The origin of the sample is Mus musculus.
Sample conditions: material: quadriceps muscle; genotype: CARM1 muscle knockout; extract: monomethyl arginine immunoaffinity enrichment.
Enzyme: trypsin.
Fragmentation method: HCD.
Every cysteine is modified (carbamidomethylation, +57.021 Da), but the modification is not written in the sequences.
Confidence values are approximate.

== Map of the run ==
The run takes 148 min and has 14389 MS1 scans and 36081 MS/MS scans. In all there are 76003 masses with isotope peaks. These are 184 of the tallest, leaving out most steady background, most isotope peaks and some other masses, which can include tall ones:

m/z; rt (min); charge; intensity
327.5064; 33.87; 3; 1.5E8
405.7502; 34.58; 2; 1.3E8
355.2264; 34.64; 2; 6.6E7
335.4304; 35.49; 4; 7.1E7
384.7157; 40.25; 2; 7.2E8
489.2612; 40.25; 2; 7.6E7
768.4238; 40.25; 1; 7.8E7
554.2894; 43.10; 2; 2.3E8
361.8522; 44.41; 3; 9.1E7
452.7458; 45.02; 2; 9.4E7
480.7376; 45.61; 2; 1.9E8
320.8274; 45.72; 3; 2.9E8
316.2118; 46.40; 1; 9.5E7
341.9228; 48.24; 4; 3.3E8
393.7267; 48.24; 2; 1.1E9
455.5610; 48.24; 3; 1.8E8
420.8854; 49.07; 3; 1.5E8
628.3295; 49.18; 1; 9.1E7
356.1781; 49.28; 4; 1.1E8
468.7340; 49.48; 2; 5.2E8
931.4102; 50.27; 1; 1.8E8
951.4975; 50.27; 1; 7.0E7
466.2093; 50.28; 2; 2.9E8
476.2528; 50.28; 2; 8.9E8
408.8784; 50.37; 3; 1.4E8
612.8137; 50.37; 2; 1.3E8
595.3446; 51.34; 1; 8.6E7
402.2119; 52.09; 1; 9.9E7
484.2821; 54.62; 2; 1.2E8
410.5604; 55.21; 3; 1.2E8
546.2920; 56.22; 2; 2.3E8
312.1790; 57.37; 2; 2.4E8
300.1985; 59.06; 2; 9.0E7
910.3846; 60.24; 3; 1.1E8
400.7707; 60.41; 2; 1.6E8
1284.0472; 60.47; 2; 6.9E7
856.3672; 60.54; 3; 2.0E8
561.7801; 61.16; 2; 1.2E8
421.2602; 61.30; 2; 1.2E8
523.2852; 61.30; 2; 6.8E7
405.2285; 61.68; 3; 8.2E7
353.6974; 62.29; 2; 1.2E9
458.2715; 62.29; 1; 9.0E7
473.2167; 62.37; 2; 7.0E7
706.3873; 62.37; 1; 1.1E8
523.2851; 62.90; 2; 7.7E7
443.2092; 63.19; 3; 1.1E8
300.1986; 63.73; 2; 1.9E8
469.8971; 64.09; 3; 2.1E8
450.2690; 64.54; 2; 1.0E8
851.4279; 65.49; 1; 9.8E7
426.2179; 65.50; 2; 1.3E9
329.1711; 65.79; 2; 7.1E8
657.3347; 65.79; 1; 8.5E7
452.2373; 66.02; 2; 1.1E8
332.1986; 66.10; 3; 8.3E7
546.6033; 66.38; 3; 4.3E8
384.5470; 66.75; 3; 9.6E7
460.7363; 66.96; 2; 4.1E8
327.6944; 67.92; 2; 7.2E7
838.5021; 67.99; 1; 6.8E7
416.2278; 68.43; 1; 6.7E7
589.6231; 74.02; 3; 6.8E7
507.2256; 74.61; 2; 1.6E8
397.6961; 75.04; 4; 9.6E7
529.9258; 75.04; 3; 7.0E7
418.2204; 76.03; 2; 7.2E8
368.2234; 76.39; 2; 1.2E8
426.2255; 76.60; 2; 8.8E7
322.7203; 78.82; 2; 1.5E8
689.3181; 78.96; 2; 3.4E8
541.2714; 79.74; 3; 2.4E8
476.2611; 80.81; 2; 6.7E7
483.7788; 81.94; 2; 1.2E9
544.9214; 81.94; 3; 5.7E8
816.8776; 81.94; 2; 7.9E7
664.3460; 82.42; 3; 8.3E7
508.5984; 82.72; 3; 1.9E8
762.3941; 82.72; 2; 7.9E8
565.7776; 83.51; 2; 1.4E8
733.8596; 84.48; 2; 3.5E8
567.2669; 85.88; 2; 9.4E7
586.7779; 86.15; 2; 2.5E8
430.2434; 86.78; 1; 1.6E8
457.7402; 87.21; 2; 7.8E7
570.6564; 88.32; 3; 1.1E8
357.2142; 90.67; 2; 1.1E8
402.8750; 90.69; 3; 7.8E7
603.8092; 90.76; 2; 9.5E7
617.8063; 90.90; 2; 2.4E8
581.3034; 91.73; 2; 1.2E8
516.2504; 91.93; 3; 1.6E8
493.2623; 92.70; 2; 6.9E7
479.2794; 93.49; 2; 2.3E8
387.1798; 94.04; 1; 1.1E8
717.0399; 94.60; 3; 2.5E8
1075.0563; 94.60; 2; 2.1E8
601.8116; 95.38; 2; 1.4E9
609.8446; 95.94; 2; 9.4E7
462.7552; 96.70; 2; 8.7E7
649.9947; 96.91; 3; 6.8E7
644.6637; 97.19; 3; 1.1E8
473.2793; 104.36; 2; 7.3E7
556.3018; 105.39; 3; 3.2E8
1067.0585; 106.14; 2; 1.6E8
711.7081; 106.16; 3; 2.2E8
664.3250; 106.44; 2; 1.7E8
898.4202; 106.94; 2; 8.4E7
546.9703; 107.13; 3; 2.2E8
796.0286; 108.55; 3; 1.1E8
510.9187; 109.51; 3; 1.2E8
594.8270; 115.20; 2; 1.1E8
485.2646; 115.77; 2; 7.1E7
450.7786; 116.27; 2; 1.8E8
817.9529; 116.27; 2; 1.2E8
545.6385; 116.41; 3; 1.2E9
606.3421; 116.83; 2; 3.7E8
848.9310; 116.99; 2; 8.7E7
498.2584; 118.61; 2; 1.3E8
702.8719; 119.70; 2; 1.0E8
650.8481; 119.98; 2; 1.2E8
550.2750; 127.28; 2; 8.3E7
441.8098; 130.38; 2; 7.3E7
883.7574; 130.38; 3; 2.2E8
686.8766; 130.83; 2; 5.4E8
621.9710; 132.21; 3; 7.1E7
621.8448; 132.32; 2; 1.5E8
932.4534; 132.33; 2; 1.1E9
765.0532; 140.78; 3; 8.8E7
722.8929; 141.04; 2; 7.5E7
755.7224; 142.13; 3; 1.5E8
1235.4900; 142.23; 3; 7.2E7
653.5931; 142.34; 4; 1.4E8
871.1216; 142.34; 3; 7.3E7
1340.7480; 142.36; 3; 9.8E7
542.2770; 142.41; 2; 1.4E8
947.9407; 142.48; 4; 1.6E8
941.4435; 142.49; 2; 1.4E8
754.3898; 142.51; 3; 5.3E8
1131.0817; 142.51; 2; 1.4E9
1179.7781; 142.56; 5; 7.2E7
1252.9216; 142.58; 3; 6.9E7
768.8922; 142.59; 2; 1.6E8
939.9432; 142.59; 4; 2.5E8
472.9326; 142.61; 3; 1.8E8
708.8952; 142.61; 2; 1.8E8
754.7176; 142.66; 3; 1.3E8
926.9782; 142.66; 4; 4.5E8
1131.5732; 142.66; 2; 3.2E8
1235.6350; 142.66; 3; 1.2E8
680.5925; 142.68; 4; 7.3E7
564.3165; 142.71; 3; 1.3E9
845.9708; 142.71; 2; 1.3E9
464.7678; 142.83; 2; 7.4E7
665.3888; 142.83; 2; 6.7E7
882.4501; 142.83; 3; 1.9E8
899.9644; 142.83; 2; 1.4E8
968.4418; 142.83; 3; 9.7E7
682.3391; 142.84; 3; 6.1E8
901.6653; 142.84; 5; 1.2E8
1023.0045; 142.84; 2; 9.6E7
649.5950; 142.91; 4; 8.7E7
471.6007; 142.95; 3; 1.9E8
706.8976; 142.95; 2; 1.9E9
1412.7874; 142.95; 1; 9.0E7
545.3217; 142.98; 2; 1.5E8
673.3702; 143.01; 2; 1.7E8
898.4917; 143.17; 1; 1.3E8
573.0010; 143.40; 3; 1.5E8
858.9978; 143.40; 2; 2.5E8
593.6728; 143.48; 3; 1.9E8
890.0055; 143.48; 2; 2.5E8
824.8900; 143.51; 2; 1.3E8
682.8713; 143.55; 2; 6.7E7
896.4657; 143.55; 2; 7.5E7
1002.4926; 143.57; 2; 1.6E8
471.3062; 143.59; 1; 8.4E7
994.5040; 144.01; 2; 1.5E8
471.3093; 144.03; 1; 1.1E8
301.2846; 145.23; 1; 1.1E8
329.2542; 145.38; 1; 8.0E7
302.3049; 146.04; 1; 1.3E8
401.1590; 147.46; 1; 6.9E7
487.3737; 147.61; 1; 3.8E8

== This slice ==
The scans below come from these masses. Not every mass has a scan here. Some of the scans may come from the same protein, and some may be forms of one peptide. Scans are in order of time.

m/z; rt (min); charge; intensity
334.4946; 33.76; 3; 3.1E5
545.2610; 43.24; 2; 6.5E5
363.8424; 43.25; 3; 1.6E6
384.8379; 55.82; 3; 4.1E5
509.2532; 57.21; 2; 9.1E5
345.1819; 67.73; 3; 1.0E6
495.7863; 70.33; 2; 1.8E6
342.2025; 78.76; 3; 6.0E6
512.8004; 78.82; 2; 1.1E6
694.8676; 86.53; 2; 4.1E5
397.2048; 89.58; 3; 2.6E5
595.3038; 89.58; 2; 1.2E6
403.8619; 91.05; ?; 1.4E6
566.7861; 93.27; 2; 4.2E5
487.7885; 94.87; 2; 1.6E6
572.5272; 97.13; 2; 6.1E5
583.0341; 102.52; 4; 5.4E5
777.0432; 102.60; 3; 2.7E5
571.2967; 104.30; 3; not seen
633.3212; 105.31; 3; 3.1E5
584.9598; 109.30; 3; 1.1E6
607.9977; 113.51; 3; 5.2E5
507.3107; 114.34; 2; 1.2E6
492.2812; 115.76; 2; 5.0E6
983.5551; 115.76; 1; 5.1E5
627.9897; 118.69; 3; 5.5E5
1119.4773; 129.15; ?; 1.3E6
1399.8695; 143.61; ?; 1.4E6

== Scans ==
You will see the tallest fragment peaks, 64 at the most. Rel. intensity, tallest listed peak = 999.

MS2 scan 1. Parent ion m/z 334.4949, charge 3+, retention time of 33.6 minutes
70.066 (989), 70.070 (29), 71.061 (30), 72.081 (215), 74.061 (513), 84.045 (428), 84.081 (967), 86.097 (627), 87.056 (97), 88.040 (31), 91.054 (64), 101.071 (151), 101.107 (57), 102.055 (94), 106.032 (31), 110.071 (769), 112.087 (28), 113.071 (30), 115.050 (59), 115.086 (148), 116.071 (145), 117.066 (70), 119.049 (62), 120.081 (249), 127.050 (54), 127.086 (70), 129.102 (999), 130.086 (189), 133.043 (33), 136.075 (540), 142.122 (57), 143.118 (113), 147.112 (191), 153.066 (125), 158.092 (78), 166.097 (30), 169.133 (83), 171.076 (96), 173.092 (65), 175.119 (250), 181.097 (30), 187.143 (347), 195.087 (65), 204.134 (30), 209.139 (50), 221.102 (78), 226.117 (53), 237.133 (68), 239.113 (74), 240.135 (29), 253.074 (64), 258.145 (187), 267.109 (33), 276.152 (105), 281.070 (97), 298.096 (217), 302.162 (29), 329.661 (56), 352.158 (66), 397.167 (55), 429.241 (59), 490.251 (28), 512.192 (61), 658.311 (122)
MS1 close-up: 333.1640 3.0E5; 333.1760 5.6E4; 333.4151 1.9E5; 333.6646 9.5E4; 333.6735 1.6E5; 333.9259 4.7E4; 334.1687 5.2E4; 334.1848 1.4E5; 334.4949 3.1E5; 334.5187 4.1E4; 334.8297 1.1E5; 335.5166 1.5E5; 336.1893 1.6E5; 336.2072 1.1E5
Annotated peaks: y1 at 147.112 | y1 2+ at 74.061 | y2 at 276.152 | y4 at 490.251 | y1-H2O at 129.102 | y1-NH3 at 130.086 | y2-H2O at 258.145 | a2 at 187.143 | CHV internal at 397.167 | CHVD internal at 512.192 | Imm-V at 72.081 | Imm-E-H2O at 84.045 | Imm-K-NH3 at 84.081 | Imm-L/I at 86.097 | Imm-D at 88.040 | Imm-K at 101.107 | Imm-E at 102.055 | Imm-H at 110.071 | Imm-C(cam) at 133.043
Sequence: TICHVDEK
P(correct): 0.85
Could also be: other (prob. 0.15)
Source protein: Nebulin (Neb, A0A571BF46)

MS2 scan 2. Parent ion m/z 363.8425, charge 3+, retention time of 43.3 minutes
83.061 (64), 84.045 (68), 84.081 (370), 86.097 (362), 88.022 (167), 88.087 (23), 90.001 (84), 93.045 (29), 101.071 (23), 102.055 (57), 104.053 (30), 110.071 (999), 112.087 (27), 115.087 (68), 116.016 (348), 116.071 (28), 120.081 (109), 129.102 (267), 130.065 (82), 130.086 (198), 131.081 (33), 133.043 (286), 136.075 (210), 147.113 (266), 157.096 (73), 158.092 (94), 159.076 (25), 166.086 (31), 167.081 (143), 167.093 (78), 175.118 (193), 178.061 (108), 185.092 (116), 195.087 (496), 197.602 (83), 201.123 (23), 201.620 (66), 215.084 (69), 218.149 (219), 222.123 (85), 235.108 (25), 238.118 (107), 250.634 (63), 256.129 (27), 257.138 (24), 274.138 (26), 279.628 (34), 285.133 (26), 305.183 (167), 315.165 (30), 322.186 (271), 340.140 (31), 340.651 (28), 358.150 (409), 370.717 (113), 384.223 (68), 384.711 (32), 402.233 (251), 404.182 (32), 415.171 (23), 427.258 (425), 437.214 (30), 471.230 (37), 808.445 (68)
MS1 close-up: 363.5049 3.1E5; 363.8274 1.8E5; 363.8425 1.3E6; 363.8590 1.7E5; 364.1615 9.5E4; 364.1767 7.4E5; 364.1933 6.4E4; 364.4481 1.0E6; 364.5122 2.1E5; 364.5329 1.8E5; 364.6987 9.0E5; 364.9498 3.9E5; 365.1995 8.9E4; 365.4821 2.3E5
Annotated peaks: y1 at 147.113 | y2 at 218.149 | y3 at 305.183 | y4 at 402.233 | y4 2+ at 201.620 | b2 at 195.087 | b3 at 358.150 | b4 at 471.230 | y1-H2O at 129.102 | y1-NH3 at 130.086 | y2-NH3 at 201.123 | y4-H2O at 384.223 | b3-H2O at 340.140 | a2 at 167.093 | SA-CO internal at 131.081 | PS-CO internal at 157.096 | SA internal at 159.076 | PS-H2O internal at 167.081 | PS internal at 185.092 | PSA-H2O internal at 238.118 | PSA internal at 256.129 | Imm-K-NH3 at 84.081 | Imm-L/I at 86.097 | Imm-H at 110.071 | Imm-C(cam) at 133.043 | Imm-Y at 136.075
Sequence: GHYIGCPSAK
P(correct): 0.99
Source protein: Nebulin (Neb, A0A571BF46)

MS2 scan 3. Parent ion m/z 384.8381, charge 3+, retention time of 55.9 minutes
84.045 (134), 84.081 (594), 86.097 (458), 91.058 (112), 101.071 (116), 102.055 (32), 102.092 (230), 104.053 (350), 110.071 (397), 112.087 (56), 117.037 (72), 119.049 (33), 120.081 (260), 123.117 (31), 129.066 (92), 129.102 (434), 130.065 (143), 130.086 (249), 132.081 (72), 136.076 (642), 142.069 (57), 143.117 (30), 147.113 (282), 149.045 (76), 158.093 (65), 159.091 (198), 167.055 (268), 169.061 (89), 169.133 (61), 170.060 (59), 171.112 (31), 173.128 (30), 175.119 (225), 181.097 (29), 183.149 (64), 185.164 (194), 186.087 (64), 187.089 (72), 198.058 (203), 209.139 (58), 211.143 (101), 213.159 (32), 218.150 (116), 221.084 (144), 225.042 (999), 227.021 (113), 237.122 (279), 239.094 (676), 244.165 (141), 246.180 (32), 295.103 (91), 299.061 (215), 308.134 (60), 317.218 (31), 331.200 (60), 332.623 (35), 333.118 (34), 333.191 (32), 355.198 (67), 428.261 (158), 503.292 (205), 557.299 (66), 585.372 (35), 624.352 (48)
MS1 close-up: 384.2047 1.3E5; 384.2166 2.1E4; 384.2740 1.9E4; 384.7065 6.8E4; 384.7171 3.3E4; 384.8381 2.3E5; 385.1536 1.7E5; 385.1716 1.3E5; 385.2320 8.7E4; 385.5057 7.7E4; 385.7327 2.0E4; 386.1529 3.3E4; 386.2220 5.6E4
Annotated peaks: y1 at 147.113 | y2 at 218.150 | y3 at 317.218 | y1-H2O at 129.102 | y1-NH3 at 130.086 | Imm-K-NH3 at 84.081 | Imm-M at 104.053 | Imm-H at 110.071 | Imm-W at 159.091
Sequence: M[Oxidation]MWSM[Oxidation]HVAK
P(correct): 0.50
Could also be: MM[Oxidation]WSM[Oxidation]HVAK (prob. 0.30); M[Oxidation]M[Oxidation]WSMHVAK (prob. 0.10)
The doubt is over which residue is modified.
Source protein: Nebulin (Neb, A0A571BF46)

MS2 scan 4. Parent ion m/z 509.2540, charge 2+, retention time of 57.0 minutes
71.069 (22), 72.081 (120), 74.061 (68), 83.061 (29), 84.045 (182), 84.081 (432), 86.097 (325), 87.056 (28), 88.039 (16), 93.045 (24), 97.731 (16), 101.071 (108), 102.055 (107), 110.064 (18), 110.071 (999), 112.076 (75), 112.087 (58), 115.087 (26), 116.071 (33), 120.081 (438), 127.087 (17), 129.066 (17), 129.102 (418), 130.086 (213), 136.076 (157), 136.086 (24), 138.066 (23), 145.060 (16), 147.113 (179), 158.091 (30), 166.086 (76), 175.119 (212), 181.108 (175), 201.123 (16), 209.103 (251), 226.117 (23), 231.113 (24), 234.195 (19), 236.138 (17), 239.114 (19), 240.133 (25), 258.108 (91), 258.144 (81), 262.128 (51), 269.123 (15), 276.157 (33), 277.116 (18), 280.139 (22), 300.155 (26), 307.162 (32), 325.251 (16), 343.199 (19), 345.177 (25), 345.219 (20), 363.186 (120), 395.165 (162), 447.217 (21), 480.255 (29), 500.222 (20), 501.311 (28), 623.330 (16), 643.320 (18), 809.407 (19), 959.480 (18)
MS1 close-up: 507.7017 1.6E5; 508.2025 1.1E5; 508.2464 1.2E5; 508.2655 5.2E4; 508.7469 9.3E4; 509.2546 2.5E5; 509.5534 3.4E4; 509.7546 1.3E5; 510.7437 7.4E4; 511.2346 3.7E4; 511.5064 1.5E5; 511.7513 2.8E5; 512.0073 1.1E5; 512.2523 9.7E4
Annotated peaks: y1 at 147.113 | y2 at 276.157 | y3 at 363.186 | y5 at 623.330 | y7 at 809.407 | b2 at 209.103 | b3 at 280.139 | b4 at 395.165 | y1-H2O at 129.102 | y1-NH3 at 130.086 | y2-H2O at 258.144 | y3-H2O at 345.177 | b3-H2O at 262.128 | a2 at 181.108 | AAD internal at 258.108 | ADI internal at 300.155 | Imm-E-H2O at 84.045 | Imm-K-NH3 at 84.081 | Imm-L/I at 86.097 | Imm-D at 88.039 | Imm-E at 102.055 | Imm-H at 110.071 | Imm-F at 120.081
Sequence: HAADIFSEK
P(correct): 0.99
Source protein: Nebulin (Neb, A0A571BF46)

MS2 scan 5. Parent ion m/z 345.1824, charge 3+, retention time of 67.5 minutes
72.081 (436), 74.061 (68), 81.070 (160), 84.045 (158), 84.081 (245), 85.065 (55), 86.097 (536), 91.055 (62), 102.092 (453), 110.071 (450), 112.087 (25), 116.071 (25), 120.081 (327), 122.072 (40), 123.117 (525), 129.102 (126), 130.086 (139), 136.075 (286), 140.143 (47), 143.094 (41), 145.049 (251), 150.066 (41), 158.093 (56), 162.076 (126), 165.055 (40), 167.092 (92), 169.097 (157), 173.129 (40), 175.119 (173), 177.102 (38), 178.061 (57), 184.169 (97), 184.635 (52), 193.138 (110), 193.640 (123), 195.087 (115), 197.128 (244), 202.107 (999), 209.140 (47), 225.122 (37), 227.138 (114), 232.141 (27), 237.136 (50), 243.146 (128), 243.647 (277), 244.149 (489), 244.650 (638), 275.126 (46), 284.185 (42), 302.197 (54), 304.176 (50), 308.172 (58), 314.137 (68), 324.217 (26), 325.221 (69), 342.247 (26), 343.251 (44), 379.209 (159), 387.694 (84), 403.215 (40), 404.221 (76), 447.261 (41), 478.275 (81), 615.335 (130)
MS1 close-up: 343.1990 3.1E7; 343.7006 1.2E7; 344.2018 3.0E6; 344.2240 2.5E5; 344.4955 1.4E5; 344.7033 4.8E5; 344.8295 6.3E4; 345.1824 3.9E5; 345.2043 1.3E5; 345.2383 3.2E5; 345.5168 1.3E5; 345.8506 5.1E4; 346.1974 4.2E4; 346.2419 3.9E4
Annotated peaks: y1 at 175.119 | y3 at 379.209 | y4 at 478.275 | y5 at 615.335 | y5 2+ at 308.172 | b2 at 225.122 | y1-NH3 at 158.093 | y2-H2O at 304.176 | a1 at 84.045 | a2 at 197.128 | Imm-V at 72.081 | Imm-L/I at 86.097 | Imm-H at 110.071 | Imm-R-NH3 at 112.087 | Imm-F at 120.081
Sequence: [Gln->pyro-Glu]-QLGHHVGFR
P(correct): 0.98
Source protein: Nebulin (Neb, A0A571BF46)

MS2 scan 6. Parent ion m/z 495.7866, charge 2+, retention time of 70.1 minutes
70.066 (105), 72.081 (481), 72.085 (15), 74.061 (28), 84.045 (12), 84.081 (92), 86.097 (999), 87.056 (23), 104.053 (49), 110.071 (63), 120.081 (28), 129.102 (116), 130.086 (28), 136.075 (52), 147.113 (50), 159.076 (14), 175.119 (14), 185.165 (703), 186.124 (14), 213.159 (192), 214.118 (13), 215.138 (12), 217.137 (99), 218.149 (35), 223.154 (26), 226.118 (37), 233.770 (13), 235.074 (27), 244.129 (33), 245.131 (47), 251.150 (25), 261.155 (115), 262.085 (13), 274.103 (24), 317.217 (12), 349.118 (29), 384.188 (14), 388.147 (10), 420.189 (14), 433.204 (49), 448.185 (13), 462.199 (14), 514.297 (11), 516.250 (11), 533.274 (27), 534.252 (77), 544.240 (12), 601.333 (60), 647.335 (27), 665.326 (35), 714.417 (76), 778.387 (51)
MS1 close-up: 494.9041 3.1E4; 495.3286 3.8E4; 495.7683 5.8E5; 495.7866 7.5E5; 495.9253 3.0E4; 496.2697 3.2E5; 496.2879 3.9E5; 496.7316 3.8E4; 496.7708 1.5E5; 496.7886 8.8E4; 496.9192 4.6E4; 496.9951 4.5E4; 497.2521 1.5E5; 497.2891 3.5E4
Annotated peaks: y1 at 147.113 | y2 at 218.149 | y3 at 317.217 | y6 at 665.326 | b2 at 213.159 | y1-H2O at 129.102 | y1-NH3 at 130.086 | y5-CH4SO at 514.297 | y6-CH4SO at 601.333 | y7-CH4SO at 714.417 | a2 at 185.165 | NV-CO internal at 186.124 | NV internal at 214.118 | SM[Oxidation] internal at 235.074 | M[Oxidation]N internal at 262.085 | SM[Oxidation]N internal at 349.118 | SM[Oxidation]NV internal at 448.185 | LSM[Oxidation]N internal at 462.199 | Imm-V at 72.081 | Imm-K-NH3 at 84.081 | Imm-L/I at 86.097 | Imm-N at 87.056 | Imm-M at 104.053
Sequence: LVLSM[Oxidation]NVAK
P(correct): 0.99
Source protein: Nebulin (Neb, A0A571BF46)

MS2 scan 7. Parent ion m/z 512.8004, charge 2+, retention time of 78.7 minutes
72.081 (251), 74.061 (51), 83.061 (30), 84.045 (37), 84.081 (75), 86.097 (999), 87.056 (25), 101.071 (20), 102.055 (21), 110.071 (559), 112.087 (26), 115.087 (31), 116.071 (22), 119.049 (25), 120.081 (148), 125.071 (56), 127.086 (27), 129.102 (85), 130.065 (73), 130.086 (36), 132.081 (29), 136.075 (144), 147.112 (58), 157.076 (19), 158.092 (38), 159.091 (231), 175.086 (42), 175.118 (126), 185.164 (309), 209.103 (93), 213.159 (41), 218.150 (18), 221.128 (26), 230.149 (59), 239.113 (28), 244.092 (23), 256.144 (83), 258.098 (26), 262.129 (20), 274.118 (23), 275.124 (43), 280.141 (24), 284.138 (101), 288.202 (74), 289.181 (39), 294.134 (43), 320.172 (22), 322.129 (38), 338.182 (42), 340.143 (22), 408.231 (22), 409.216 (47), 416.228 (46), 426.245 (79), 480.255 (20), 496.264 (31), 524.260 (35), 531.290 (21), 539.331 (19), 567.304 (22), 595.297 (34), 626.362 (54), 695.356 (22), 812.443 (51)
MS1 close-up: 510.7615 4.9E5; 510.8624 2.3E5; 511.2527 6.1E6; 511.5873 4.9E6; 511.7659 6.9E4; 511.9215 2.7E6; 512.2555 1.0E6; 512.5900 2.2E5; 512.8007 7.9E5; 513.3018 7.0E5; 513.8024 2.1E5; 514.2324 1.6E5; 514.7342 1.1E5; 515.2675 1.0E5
Annotated peaks: y1 at 147.112 | y2 at 218.150 | y4 at 426.245 | y5 at 539.331 | y6 at 626.362 | y7 at 812.443 | b2 at 213.159 | y1-H2O at 129.102 | y1-NH3 at 130.086 | y4-H2O at 408.231 | y4-NH3 at 409.216 | a2 at 185.164 | HA internal at 209.103 | WS internal at 274.118 | HAA internal at 280.141 | SIH-H2O internal at 320.172 | SIH internal at 338.182 | WSIH internal at 524.260 | Imm-V at 72.081 | Imm-K-NH3 at 84.081 | Imm-L/I at 86.097 | Imm-H at 110.071 | Imm-W at 159.091
Sequence: LVWSIHAAK
P(correct): 0.99
Source protein: Nebulin (Neb, A0A571BF46)

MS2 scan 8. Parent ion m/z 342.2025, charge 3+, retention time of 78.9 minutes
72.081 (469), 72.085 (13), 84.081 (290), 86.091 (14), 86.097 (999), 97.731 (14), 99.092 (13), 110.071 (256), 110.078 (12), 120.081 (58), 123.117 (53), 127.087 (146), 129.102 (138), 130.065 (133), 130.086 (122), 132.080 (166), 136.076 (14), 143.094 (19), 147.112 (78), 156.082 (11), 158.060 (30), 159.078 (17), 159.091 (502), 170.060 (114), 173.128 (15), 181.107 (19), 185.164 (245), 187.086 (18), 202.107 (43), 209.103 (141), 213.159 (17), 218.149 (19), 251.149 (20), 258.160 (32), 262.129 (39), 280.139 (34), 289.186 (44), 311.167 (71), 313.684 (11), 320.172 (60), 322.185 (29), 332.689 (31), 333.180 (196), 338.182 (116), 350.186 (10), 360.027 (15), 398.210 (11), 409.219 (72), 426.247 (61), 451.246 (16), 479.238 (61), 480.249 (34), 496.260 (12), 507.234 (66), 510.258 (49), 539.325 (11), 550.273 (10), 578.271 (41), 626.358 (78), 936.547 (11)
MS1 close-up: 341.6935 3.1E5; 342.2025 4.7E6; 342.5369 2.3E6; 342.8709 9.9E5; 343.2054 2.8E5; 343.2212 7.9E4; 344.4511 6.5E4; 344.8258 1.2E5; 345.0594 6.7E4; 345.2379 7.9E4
Same neutral mass as scan 7, at another charge and at about the same time. The peaks in common include that scan's b2, y1, y2, y4, y5 and y6.
Annotated peaks: y1 at 147.112 | y2 at 218.149 | y3 at 289.186 | y4 at 426.247 | y5 at 539.325 | y6 at 626.358 | y6 2+ at 313.684 | b2 at 213.159 | y1-H2O at 129.102 | y1-NH3 at 130.086 | y4-NH3 at 409.219 | y7-NH3 2+ at 398.210 | a2 at 185.164 | HA-CO internal at 181.107 | HA internal at 209.103 | IH internal at 251.149 | HAA internal at 280.139 | SIH-H2O internal at 320.172 | IHA internal at 322.185 | SIH internal at 338.182 | Imm-V at 72.081 | Imm-K-NH3 at 84.081 | Imm-L/I at 86.097 | Imm-H at 110.071 | Imm-W at 159.091
Sequence: LVWSIHAAK
P(correct): 0.99
Source protein: Nebulin (Neb, A0A571BF46)

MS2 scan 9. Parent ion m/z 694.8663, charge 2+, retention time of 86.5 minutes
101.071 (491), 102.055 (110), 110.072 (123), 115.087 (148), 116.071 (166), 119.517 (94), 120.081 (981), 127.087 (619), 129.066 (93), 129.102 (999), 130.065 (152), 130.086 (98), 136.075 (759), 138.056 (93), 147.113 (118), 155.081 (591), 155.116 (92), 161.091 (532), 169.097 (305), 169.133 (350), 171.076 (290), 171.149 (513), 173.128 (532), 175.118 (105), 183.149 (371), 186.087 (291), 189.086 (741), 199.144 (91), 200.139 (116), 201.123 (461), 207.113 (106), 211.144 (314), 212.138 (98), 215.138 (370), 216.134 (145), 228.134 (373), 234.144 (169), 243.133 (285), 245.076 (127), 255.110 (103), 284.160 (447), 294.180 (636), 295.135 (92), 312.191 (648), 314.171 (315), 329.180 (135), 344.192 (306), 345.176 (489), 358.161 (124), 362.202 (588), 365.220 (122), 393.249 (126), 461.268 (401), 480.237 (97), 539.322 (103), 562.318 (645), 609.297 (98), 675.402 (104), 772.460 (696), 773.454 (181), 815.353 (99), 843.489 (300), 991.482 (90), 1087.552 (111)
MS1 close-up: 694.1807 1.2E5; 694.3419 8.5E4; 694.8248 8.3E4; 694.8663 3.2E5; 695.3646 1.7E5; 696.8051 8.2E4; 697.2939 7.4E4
Annotated peaks: y1 at 147.113 | y2 at 234.144 | y3 at 362.202 | y4 at 461.268 | y5 at 562.318 | y6 at 675.402 | y7 at 772.460 | y8 at 843.489 | y10 at 1087.552 | b2 at 189.086 | y1-H2O at 129.102 | y1-NH3 at 130.086 | y2-H2O at 216.134 | y3-H2O at 344.192 | y3-NH3 at 345.176 | b2-H2O at 171.076 | b3-H2O at 284.160 | a2 at 161.091 | PIT-H2O internal at 294.180 | PIT internal at 312.191 | TVQ internal at 329.180 | IED internal at 358.161 | Imm-Q at 101.071 | Imm-E at 102.055
Sequence: TSIEDAPITVQSK
P(correct): 0.99
Source protein: Nebulin (Neb, A0A571BF46)

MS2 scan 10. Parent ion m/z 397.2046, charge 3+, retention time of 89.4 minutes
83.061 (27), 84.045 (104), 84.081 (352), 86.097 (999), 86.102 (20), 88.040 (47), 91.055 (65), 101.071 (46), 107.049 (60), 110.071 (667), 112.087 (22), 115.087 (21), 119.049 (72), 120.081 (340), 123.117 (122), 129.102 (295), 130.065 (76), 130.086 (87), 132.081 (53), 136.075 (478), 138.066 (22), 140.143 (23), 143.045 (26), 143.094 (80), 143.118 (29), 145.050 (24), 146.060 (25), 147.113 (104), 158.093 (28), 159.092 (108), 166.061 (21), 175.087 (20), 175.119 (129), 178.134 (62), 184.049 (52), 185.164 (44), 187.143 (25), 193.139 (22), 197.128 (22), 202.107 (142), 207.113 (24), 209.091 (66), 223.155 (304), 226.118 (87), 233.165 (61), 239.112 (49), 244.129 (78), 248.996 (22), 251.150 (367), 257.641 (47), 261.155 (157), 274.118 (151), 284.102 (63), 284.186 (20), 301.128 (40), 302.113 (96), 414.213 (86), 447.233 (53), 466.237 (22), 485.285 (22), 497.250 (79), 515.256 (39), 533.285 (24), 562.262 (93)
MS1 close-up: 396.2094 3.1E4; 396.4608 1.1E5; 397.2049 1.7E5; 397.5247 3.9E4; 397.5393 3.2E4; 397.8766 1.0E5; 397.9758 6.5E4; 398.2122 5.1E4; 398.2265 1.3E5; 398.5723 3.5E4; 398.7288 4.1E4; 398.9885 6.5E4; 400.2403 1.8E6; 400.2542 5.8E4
Annotated peaks: y1 at 147.113 | y2 at 261.155 | y3 at 447.233 | y4 at 562.262 | b2 at 251.150 | b3 at 414.213 | b4 at 515.256 | y1-H2O at 129.102 | y1-NH3 at 130.086 | y2-NH3 at 244.129 | b4-H2O at 497.250 | a2 at 223.155 | DW-CO internal at 274.118 | WN internal at 301.128 | DW internal at 302.113 | Imm-K-NH3 at 84.081 | Imm-L/I at 86.097 | Imm-D at 88.040 | Imm-H at 110.071 | Imm-Y at 136.075 | Imm-W at 159.092
Sequence: HLYTIDWNK
P(correct): 0.99
Source protein: Nebulin (Neb, A0A571BF46)

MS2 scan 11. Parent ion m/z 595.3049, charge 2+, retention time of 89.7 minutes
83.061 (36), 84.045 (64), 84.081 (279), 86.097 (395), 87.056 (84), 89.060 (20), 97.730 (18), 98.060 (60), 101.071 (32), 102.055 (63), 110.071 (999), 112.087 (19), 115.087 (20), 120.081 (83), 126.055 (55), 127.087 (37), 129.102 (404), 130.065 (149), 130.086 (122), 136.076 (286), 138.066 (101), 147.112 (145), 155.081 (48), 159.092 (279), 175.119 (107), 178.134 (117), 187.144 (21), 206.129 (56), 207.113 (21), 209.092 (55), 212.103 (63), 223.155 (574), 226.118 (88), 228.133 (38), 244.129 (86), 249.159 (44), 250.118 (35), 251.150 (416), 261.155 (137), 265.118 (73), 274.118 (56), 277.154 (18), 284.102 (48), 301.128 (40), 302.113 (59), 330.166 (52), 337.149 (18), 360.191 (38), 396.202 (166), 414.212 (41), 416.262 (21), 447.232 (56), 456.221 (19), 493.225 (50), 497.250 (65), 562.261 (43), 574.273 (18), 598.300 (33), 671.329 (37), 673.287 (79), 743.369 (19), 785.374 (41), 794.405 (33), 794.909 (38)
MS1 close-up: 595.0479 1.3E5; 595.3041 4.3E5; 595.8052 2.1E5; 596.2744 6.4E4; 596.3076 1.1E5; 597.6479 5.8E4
Same neutral mass as scan 10, in a different charge state and at about the same time. Recurring here: that scan's b2, b3, y1, y2, y3 and y4.
Annotated peaks: y1 at 147.112 | y2 at 261.155 | y3 at 447.232 | y4 at 562.261 | b2 at 251.150 | b3 at 414.212 | b6 at 743.369 | y1-H2O at 129.102 | y1-NH3 at 130.086 | y2-NH3 at 244.129 | b3-H2O at 396.202 | b4-H2O at 497.250 | b7-H2O 2+ at 456.221 | a2 at 223.155 | LY-CO internal at 249.159 | YT internal at 265.118 | DW-CO internal at 274.118 | LY internal at 277.154 | WN internal at 301.128 | DW internal at 302.113 | TID internal at 330.166 | YTID internal at 493.225 | Imm-K-NH3 at 84.081 | Imm-L/I at 86.097 | Imm-N at 87.056 | Imm-H at 110.071 | Imm-Y at 136.076 | Imm-W at 159.092
Sequence: HLYTIDWNK
P(correct): 0.99
Source protein: Nebulin (Neb, A0A571BF46)

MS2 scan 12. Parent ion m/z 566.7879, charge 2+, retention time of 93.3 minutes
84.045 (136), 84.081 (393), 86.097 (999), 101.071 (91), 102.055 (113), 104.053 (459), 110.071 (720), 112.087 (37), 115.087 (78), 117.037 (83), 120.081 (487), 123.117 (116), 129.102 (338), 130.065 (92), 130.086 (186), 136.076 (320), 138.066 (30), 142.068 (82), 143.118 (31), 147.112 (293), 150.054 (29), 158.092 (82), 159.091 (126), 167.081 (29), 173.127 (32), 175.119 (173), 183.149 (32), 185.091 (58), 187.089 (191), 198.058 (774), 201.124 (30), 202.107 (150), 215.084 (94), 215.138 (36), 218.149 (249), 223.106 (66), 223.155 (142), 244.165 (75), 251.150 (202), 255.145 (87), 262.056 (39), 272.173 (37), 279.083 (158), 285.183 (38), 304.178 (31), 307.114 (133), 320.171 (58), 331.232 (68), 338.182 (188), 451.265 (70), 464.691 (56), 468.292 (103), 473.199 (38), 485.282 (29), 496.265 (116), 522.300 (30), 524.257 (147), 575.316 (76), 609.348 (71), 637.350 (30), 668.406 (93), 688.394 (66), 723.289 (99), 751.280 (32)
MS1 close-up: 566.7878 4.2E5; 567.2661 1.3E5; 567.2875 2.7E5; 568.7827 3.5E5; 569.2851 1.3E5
Annotated peaks: y1 at 147.112 | y2 at 218.149 | y3 at 331.232 | y4 at 468.292 | y6 at 668.406 | b2 at 279.083 | y1-H2O at 129.102 | y1-NH3 at 130.086 | y2-NH3 at 201.124 | y4-NH3 at 451.265 | b2-CH4SO at 215.084 | SLH-H2O internal at 320.171 | SLH internal at 338.182 | WSLH internal at 524.257 | Imm-K-NH3 at 84.081 | Imm-L/I at 86.097 | Imm-M at 104.053 | Imm-H at 110.071 | Imm-W at 159.091
Sequence: MM[Oxidation]WSLHIAK
P(correct): 0.65
Could also be: M[Oxidation]MWSLHIAK (prob. 0.35)
The doubt is over which residue is modified.
Source protein: Nebulin (Neb, A0A571BF46)

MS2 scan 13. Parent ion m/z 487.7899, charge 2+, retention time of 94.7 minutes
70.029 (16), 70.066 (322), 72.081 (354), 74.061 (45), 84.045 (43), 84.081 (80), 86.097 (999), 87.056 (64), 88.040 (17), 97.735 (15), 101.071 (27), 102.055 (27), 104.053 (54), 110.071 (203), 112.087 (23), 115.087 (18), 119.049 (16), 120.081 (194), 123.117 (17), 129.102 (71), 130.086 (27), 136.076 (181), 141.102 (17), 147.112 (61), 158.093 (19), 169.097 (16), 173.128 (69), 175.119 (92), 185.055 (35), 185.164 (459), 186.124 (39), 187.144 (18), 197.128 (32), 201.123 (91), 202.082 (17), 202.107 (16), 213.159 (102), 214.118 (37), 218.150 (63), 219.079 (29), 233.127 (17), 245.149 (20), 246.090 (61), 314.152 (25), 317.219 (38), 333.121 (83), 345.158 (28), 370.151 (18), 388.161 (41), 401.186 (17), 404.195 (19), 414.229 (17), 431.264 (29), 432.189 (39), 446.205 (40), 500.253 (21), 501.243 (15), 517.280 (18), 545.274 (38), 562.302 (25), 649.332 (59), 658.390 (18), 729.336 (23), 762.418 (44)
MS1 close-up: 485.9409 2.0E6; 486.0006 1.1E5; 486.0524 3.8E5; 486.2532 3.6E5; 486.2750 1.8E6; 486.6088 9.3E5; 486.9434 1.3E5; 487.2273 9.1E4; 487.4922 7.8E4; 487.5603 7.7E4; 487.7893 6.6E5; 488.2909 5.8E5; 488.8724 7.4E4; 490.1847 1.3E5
Relative to scan 6, this peptide measures about 15.99 Da lighter. Shared peaks include that scan's b2, y1, y2 and y3. Shifted by that mass: scan 6's y6 to 649.332.
Annotated peaks: y1 at 147.112 | y2 at 218.150 | y3 at 317.219 | y4 at 431.264 | y5 at 562.302 | y6 at 649.332 | y7 at 762.418 | b2 at 213.159 | y1-H2O at 129.102 | y1-NH3 at 130.086 | y2-NH3 at 201.123 | y5-NH3 at 545.274 | a2 at 185.164 | NV-CO internal at 186.124 | NV internal at 214.118 | SM internal at 219.079 | MN internal at 246.090 | SMN internal at 333.121 | MNV internal at 345.158 | SMNV internal at 432.189 | LSMN internal at 446.205 | Imm-V at 72.081 | Imm-K-NH3 at 84.081 | Imm-L/I at 86.097 | Imm-N at 87.056 | Imm-M at 104.053
Sequence: LVLSMNVAK
P(correct): 0.99
Source protein: Nebulin (Neb, A0A571BF46)

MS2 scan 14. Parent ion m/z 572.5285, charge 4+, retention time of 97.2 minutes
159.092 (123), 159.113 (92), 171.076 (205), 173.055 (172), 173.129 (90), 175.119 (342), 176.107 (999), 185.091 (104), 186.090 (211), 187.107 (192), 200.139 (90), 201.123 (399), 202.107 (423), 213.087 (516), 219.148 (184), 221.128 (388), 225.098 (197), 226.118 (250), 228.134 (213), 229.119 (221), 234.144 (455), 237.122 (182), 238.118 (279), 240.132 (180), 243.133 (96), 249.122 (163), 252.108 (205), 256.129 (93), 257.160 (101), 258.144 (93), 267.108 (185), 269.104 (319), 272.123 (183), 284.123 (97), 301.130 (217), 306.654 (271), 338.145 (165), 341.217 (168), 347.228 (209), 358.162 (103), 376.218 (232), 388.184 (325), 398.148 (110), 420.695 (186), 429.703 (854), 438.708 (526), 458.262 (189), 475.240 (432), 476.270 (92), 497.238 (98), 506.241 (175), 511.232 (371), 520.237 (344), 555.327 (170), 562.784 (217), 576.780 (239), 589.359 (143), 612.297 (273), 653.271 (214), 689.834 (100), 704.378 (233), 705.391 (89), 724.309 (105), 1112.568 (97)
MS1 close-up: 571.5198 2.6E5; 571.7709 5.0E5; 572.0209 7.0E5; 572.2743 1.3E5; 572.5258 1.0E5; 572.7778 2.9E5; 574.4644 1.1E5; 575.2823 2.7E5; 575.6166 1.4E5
Annotated peaks: y2 at 234.144 | y3 at 347.228 | y4 at 476.270 | y5 at 589.359 | y6 at 704.378 | b2 at 225.098 | b4 at 475.240 | b5 at 612.297 | b5 2+ at 306.654 | b6 2+ at 388.184 | b7 2+ at 438.708 | b8 2+ at 520.237 | b9 2+ at 576.780 | y4-H2O at 458.262 | b4-H2O 2+ at 229.119 | b7-H2O 2+ at 429.703 | b8-H2O 2+ at 511.232 | PDA internal at 284.123 | DLE internal at 358.162
Sequence: HSLHHYTYLPDAM[Oxidation]DLELSK with an M+1 precursor
P(correct): 0.95
Source protein: Nebulin (Neb, A0A571BF46)

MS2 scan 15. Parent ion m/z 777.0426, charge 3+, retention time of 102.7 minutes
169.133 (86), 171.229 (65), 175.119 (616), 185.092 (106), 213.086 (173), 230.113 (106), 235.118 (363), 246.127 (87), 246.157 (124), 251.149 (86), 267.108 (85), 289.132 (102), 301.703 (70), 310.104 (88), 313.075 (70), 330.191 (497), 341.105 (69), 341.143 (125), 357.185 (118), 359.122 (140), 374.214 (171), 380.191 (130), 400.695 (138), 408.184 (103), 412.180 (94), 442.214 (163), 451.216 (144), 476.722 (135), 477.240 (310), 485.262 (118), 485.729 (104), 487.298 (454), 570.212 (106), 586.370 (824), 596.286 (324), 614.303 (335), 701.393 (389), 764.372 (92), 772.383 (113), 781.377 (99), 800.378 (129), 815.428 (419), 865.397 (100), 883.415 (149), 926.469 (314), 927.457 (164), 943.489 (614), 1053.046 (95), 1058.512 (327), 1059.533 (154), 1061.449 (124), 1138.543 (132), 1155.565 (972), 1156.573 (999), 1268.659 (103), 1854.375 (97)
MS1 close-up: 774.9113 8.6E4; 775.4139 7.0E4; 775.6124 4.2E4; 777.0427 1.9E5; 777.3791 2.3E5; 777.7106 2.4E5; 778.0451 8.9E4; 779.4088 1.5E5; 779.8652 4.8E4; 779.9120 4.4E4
Annotated peaks: y1 at 175.119 | y2 at 246.157 | y3 at 374.214 | y4 at 487.298 | y5 at 586.370 | y6 at 701.393 | y7 at 815.428 | y8 at 943.489 | y9 at 1058.512 | y10 at 1155.565 | y11 at 1268.659 | b2 at 235.118 | b4 at 485.262 | b5 at 614.303 | b6 at 800.378 | b6 2+ at 400.695 | b7 2+ at 451.216 | b8 at 1061.449 | y3-NH3 at 357.185 | y8-NH3 at 926.469 | y10-NH3 at 1138.543 | b3-H2O at 330.191 | b5-H2O at 596.286 | b7-H2O at 883.415 | b7-H2O 2+ at 442.214 | a6 at 772.383 | PD-CO internal at 185.092 | PD internal at 213.086 | LH internal at 251.149 | HE internal at 267.108 | PDQ internal at 341.143 | LHE internal at 380.191 | PDQND internal at 570.212 | PLHEWT internal at 764.372 | y10 isotope at 1156.573
Sequence: HPLHEWTCLPDQNDVIQAR
P(correct): 0.99
Source protein: Nebulin (Neb, A0A571BF46)

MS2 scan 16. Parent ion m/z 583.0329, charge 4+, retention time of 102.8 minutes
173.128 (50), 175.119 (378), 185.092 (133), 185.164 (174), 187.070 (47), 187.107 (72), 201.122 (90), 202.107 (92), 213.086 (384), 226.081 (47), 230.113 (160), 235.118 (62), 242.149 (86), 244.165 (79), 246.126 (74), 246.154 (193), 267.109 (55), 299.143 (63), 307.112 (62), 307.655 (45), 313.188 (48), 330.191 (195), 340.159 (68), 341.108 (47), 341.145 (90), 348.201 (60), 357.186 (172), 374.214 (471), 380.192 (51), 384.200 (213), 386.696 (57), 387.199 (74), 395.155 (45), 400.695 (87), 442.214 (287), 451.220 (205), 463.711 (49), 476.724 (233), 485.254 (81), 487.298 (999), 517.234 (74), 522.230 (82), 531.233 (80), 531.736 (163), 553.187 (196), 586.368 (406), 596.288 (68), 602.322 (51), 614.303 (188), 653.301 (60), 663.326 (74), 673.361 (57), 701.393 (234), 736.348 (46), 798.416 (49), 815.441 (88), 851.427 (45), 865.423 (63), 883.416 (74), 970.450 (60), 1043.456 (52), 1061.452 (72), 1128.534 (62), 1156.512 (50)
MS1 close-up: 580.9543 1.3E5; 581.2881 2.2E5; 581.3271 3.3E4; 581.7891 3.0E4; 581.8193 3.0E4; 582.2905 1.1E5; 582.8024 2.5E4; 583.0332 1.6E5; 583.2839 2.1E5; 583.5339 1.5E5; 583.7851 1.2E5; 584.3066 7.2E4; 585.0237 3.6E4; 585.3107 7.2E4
The same neutral mass as scan 15, in a different charge state and at about the same time. Shared peaks include that scan's b8, y1, y2, y3, y4, y5, y6 and y7.
Annotated peaks: y1 at 175.119 | y2 at 246.154 | y3 at 374.214 | y4 at 487.298 | y5 at 586.368 | y6 at 701.393 | y7 at 815.441 | b2 at 235.118 | b3 at 348.201 | b5 at 614.303 | b5 2+ at 307.655 | b6 2+ at 400.695 | b7 2+ at 451.220 | b8 at 1061.452 | b8 2+ at 531.233 | y3-NH3 at 357.186 | y7-NH3 at 798.416 | b3-H2O at 330.191 | b5-H2O at 596.288 | b7-H2O at 883.416 | b7-H2O 2+ at 442.214 | b8-H2O at 1043.456 | b8-H2O 2+ at 522.230 | PD-CO internal at 185.092 | PD internal at 213.086 | IQ internal at 242.149 | HE internal at 267.109 | IQA internal at 313.188 | PDQ internal at 341.145 | LHE internal at 380.192 | PLHEW internal at 663.326
Sequence: HPLHEWTCLPDQNDVIQAR
P(correct): 0.99
Source protein: Nebulin (Neb, A0A571BF46)

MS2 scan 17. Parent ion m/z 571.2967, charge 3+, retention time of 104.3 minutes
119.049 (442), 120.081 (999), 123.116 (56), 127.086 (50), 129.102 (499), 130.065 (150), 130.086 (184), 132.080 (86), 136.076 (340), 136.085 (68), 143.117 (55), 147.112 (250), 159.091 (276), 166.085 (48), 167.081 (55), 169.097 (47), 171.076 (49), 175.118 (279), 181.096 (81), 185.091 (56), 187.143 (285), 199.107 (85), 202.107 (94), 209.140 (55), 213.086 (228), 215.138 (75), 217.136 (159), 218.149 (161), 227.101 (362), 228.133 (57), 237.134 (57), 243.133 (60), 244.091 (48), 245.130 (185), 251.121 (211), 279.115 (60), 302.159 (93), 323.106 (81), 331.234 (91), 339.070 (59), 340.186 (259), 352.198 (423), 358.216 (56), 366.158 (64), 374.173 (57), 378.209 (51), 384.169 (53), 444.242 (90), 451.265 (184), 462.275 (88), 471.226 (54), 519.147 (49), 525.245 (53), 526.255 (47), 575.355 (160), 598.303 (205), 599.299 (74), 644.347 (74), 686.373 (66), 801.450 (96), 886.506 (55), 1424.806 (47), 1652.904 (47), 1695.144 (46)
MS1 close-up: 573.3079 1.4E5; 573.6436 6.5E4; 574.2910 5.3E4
Annotated peaks: y1 at 147.112 | y2 at 218.149 | y3 at 331.234 | y4 at 462.275 | y5 at 575.355 | y7 at 801.450 | b2 at 215.138 | b3 at 352.198 | b4 at 451.265 | b5 at 598.303 | y1-H2O at 129.102 | y1-NH3 at 130.086 | a2 at 187.143 | PEI internal at 340.186 | IML internal at 358.216 | EIM internal at 374.173 | HVM[Oxidation] internal at 384.169 | PEIM internal at 471.226
Sequence: TIHVM[Oxidation]PDTPEIMLAK
P(correct): 0.99
Source protein: Nebulin (Neb, A0A571BF46)

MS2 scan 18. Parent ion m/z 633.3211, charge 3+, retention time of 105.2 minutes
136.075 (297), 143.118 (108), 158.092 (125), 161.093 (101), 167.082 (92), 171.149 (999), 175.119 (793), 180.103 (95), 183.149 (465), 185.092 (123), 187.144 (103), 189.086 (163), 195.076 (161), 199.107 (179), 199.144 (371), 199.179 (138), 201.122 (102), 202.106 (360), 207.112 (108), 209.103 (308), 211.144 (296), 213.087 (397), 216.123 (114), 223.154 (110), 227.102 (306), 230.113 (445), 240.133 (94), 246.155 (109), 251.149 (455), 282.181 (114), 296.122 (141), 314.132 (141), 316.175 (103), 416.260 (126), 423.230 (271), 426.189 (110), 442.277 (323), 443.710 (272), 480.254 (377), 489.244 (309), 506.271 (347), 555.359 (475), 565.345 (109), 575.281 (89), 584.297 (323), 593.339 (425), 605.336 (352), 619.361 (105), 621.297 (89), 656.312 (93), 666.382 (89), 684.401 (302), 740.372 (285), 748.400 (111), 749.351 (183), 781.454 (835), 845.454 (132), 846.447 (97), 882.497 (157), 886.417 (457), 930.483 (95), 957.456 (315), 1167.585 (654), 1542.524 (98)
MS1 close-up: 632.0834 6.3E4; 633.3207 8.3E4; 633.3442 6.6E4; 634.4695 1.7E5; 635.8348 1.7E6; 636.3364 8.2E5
Annotated peaks: y1 at 175.119 | y2 at 246.155 | y4 at 506.271 | y5 at 619.361 | y6 at 748.400 | y7 at 845.454 | y7 2+ at 423.230 | b2 at 230.113 | b4 at 480.254 | b5 at 593.339 | b6 at 740.372 | y1-NH3 at 158.092 | y4-CH4SO at 442.277 | y4-NH3 at 489.244 | y5-CH4SO at 555.359 | y6-CH4SO at 684.401 | y7-CH4SO at 781.454 | y8-CH4SO at 882.497 | b2-NH3 at 213.087 | a5 at 565.345 | PDT-H2O internal at 296.122 | PDT internal at 314.132
Sequence: TQIHIM[Oxidation]PDTPEIM[Oxidation]LAR
P(correct): 0.99
Source protein: Nebulin (Neb, A0A571BF46)

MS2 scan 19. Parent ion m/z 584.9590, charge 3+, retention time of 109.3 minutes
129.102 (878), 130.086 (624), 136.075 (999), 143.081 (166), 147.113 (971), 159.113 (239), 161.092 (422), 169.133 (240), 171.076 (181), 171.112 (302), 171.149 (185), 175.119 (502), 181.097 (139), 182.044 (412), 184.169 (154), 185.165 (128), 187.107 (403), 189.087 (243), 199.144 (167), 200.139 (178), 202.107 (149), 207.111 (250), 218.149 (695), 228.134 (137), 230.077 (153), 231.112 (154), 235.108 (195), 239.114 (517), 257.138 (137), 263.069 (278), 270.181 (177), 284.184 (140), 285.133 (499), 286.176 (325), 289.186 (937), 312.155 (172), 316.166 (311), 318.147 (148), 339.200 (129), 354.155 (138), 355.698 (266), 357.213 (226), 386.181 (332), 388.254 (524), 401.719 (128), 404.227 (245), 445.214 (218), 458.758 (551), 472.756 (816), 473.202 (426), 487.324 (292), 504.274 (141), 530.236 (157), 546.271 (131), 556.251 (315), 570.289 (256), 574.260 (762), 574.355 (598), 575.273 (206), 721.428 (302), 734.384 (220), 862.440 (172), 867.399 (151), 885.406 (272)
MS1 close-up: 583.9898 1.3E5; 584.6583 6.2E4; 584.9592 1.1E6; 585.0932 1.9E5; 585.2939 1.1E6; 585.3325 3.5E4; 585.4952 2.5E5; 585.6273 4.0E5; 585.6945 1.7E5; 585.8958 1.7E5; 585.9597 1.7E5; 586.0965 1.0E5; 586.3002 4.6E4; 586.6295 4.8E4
Annotated peaks: y1 at 147.113 | y2 at 218.149 | y3 at 289.186 | y4 at 388.254 | y5 at 487.324 | y6 at 574.355 | y7 at 721.428 | b2 at 189.087 | b5 at 574.260 | b8 at 885.406 | y1-H2O at 129.102 | y1-NH3 at 130.086 | y2-H2O at 200.139 | b2-H2O at 171.076 | b3-H2O at 318.147 | b5-H2O at 556.251 | b8-H2O at 867.399 | a2 at 161.092 | VVA internal at 270.181 | SVV internal at 286.176 | PVD internal at 312.155 | SVVA internal at 357.213 | FHT internal at 386.181
Sequence: TSFHTPVDM[Oxidation]FSVVAAK
P(correct): 0.99
Source protein: Nebulin (Neb, A0A571BF46)

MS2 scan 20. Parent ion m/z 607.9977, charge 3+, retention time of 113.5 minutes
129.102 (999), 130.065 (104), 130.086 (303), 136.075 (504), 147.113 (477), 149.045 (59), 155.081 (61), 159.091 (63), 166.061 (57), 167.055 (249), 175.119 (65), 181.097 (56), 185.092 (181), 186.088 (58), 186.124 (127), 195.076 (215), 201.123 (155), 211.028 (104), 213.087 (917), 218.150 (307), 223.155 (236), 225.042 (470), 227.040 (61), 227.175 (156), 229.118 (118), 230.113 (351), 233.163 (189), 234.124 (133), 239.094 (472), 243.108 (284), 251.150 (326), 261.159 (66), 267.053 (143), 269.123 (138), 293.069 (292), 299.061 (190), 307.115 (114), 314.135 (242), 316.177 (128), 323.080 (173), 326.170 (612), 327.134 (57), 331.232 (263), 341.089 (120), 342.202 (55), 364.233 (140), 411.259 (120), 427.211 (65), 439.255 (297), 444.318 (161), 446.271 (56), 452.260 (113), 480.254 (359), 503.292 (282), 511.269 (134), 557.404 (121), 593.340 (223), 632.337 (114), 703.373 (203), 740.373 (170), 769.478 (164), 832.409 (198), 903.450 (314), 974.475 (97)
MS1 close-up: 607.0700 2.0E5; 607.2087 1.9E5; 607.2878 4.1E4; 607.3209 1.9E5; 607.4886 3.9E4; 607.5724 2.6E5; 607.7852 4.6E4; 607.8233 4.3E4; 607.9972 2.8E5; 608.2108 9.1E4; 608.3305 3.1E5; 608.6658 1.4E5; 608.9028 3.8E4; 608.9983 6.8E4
Annotated peaks: y1 at 147.113 | y2 at 218.150 | y3 at 331.232 | y4 at 444.318 | y5 at 557.404 | y7 at 769.478 | b2 at 230.113 | b4 at 480.254 | b5 at 593.340 | b6 at 740.373 | y1-H2O at 129.102 | y1-NH3 at 130.086 | y2-NH3 at 201.123 | b2-NH3 at 213.087 | b3-NH3 at 326.170 | a4 at 452.260 | PDT internal at 314.135 | DII internal at 342.202 | IHI internal at 364.233 | PDII internal at 439.255 | IHIM[Oxidation] internal at 511.269
Sequence: TQIHIM[Oxidation]PDTPDIILAK
P(correct): 0.99
Source protein: Nebulin (Neb, A0A571BF46)

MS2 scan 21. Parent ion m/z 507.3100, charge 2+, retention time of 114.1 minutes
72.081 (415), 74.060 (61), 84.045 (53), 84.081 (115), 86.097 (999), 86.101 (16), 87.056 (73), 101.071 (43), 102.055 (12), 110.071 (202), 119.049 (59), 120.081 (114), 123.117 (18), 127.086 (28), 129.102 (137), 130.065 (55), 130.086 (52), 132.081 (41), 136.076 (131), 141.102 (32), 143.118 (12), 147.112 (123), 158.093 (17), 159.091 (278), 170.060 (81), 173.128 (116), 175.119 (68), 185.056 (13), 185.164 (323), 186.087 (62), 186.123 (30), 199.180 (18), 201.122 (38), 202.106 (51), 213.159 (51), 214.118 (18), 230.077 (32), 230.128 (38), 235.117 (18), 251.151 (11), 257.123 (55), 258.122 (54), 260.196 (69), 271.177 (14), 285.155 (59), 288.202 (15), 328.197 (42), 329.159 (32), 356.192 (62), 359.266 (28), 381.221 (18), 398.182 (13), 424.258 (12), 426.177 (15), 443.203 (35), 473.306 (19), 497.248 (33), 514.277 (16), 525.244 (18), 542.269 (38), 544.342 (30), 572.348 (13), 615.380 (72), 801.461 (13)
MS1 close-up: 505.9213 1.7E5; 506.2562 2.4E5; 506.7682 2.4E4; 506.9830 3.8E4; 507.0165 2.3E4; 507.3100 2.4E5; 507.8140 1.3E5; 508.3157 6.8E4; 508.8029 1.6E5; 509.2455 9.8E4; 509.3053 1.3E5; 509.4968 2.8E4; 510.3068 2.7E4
Annotated peaks: y1 at 147.112 | y2 at 260.196 | y3 at 359.266 | y4 at 473.306 | y5 at 544.342 | y6 at 615.380 | y7 at 801.461 | b2 at 213.159 | y1-H2O at 129.102 | y1-NH3 at 130.086 | a2 at 185.164 | AN-CO internal at 158.093 | AN internal at 186.087 | NV-CO internal at 186.123 | NV internal at 214.118 | WA-CO internal at 230.128 | AAN internal at 257.123 | WA internal at 258.122 | ANV internal at 285.155 | WAA internal at 329.159 | AANV internal at 356.192 | WAAN internal at 443.203 | Imm-V at 72.081 | Imm-K-NH3 at 84.081 | Imm-L/I at 86.097 | Imm-N at 87.056 | Imm-W at 159.091
Sequence: LVWAANVLK
P(correct): 0.99
Source protein: Nebulin (Neb, A0A571BF46)

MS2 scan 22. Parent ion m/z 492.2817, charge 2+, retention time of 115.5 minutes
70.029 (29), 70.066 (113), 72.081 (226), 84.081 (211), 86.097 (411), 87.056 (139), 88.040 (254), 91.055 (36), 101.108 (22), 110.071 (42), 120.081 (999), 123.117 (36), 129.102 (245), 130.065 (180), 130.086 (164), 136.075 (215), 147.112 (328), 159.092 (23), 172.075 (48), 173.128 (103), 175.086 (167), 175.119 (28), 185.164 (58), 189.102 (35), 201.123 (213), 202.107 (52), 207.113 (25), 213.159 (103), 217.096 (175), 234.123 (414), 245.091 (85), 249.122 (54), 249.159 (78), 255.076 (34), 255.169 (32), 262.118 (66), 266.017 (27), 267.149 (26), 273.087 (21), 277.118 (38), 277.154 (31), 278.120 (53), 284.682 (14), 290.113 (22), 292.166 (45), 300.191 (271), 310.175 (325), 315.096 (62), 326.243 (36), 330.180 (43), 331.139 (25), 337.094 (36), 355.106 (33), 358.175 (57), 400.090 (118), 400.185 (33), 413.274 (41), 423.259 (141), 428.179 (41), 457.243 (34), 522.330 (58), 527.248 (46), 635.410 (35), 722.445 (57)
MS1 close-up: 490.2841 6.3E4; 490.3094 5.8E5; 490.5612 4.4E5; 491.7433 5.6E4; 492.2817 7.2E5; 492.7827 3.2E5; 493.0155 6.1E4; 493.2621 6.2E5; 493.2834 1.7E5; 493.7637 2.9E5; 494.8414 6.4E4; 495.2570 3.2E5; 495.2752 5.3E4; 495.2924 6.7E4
Annotated peaks: y1 at 147.112 | y2 at 310.175 | y3 at 423.259 | y4 at 522.330 | y5 at 635.410 | y6 at 722.445 | b2 at 262.118 | y1-H2O at 129.102 | y1-NH3 at 130.086 | y2-H2O at 292.166 | b2-NH3 at 245.091 | b3-H2O at 331.139 | a1 at 87.056 | a2 at 234.123 | SL-CO internal at 173.128 | LV-CO internal at 185.164 | SL internal at 201.123 | LV internal at 213.159 | LY-CO internal at 249.159 | LY internal at 277.154 | SLV internal at 300.191 | LVL internal at 326.243 | SLVL internal at 413.274 | Imm-V at 72.081 | Imm-K-NH3 at 84.081 | Imm-L/I at 86.097 | Imm-K at 101.108 | Imm-F at 120.081 | Imm-Y at 136.075
Sequence: NFSLVLYK
P(correct): 0.99
Source protein: a variant or close relative of Nebulin (Neb, A0A571BF46)

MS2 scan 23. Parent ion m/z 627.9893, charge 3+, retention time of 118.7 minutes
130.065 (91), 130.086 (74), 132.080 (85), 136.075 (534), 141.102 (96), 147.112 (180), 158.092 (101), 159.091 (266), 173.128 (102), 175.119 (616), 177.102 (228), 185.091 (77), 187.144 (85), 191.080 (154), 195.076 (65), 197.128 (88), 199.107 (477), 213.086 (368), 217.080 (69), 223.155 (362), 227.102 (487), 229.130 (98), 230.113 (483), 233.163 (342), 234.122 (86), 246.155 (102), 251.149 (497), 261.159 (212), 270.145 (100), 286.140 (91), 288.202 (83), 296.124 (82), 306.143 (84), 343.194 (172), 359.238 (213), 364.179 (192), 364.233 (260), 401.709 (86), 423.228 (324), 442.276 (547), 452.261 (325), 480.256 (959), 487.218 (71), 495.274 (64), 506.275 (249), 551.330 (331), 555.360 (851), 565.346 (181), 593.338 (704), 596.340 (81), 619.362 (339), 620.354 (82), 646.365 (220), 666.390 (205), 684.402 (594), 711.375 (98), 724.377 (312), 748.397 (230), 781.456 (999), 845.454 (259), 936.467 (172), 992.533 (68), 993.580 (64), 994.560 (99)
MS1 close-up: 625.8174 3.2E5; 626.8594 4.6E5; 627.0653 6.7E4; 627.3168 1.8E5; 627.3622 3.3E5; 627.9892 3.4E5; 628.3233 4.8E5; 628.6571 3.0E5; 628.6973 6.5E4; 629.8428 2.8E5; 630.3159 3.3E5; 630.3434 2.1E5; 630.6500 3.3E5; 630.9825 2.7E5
Against scan 18, this peptide measures about 16.00 Da lighter. Recurring here: that scan's b5, y1, y2, y4, y5, y6, y7 and y7 2+. Shifted by that mass: that scan's b6 to 724.377.
Annotated peaks: y1 at 175.119 | y2 at 246.155 | y3 at 359.238 | y4 at 506.275 | y5 at 619.362 | y6 at 748.397 | y7 at 845.454 | y7 2+ at 423.228 | b2 at 230.113 | b3 at 343.194 | b4 at 480.256 | b5 at 593.338 | b6 at 724.377 | b8 at 936.467 | y1-NH3 at 158.092 | y2-NH3 at 229.130 | y4-CH4SO at 442.276 | y5-CH4SO at 555.360 | y6-CH4SO at 684.402 | y7-CH4SO at 781.456 | b2-NH3 at 213.086 | a4 at 452.261 | a5 at 565.346 | IHI internal at 364.233 | PEIM[Oxidation] internal at 487.218 | IHIM internal at 495.274
Sequence: TQIHIMPDTPEIM[Oxidation]LAR
P(correct): 0.99
Source protein: Nebulin (Neb, A0A571BF46)

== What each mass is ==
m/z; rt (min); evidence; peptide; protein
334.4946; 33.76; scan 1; TICHVDEK; Neb
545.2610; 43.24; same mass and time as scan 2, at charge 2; GHYIGCPSAK; Neb
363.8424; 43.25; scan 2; GHYIGCPSAK; Neb
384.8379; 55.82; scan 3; M[Oxidation]MWSM[Oxidation]HVAK (site uncertain); Neb
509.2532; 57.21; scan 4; HAADIFSEK; Neb
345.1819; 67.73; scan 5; [Gln->pyro-Glu]-QLGHHVGFR; Neb
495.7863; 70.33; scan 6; LVLSM[Oxidation]NVAK; Neb
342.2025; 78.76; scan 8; LVWSIHAAK; Neb
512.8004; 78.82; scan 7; LVWSIHAAK; Neb
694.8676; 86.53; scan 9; TSIEDAPITVQSK; Neb
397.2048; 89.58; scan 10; HLYTIDWNK; Neb
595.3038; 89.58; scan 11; HLYTIDWNK; Neb
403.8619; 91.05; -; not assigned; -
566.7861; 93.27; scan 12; MM[Oxidation]WSLHIAK (site uncertain); Neb
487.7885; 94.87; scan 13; LVLSMNVAK; Neb
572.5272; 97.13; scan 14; HSLHHYTYLPDAM[Oxidation]DLELSK with an M+1 precursor; Neb
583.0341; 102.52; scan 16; HPLHEWTCLPDQNDVIQAR; Neb
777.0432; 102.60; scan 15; HPLHEWTCLPDQNDVIQAR; Neb
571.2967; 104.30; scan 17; TIHVM[Oxidation]PDTPEIMLAK; Neb
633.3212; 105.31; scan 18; TQIHIM[Oxidation]PDTPEIM[Oxidation]LAR; Neb
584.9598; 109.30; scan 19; TSFHTPVDM[Oxidation]FSVVAAK; Neb
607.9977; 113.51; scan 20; TQIHIM[Oxidation]PDTPDIILAK; Neb
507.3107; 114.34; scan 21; LVWAANVLK; Neb
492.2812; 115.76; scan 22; NFSLVLYK; a variant or close relative of Neb
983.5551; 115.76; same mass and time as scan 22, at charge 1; NFSLVLYK; a variant or close relative of Neb
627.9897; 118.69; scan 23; TQIHIMPDTPEIM[Oxidation]LAR; Neb
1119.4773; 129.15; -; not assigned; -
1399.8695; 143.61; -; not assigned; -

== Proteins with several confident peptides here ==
- Scans 1, 2, 3, 4, 5, 6, 7, 8, 9, 10, 11, 12, 13, 14, 15, 16, 17, 18, 19, 20, 21, 22 and 23: 18 peptides of Nebulin (Neb, A0A571BF46) or of its close relatives.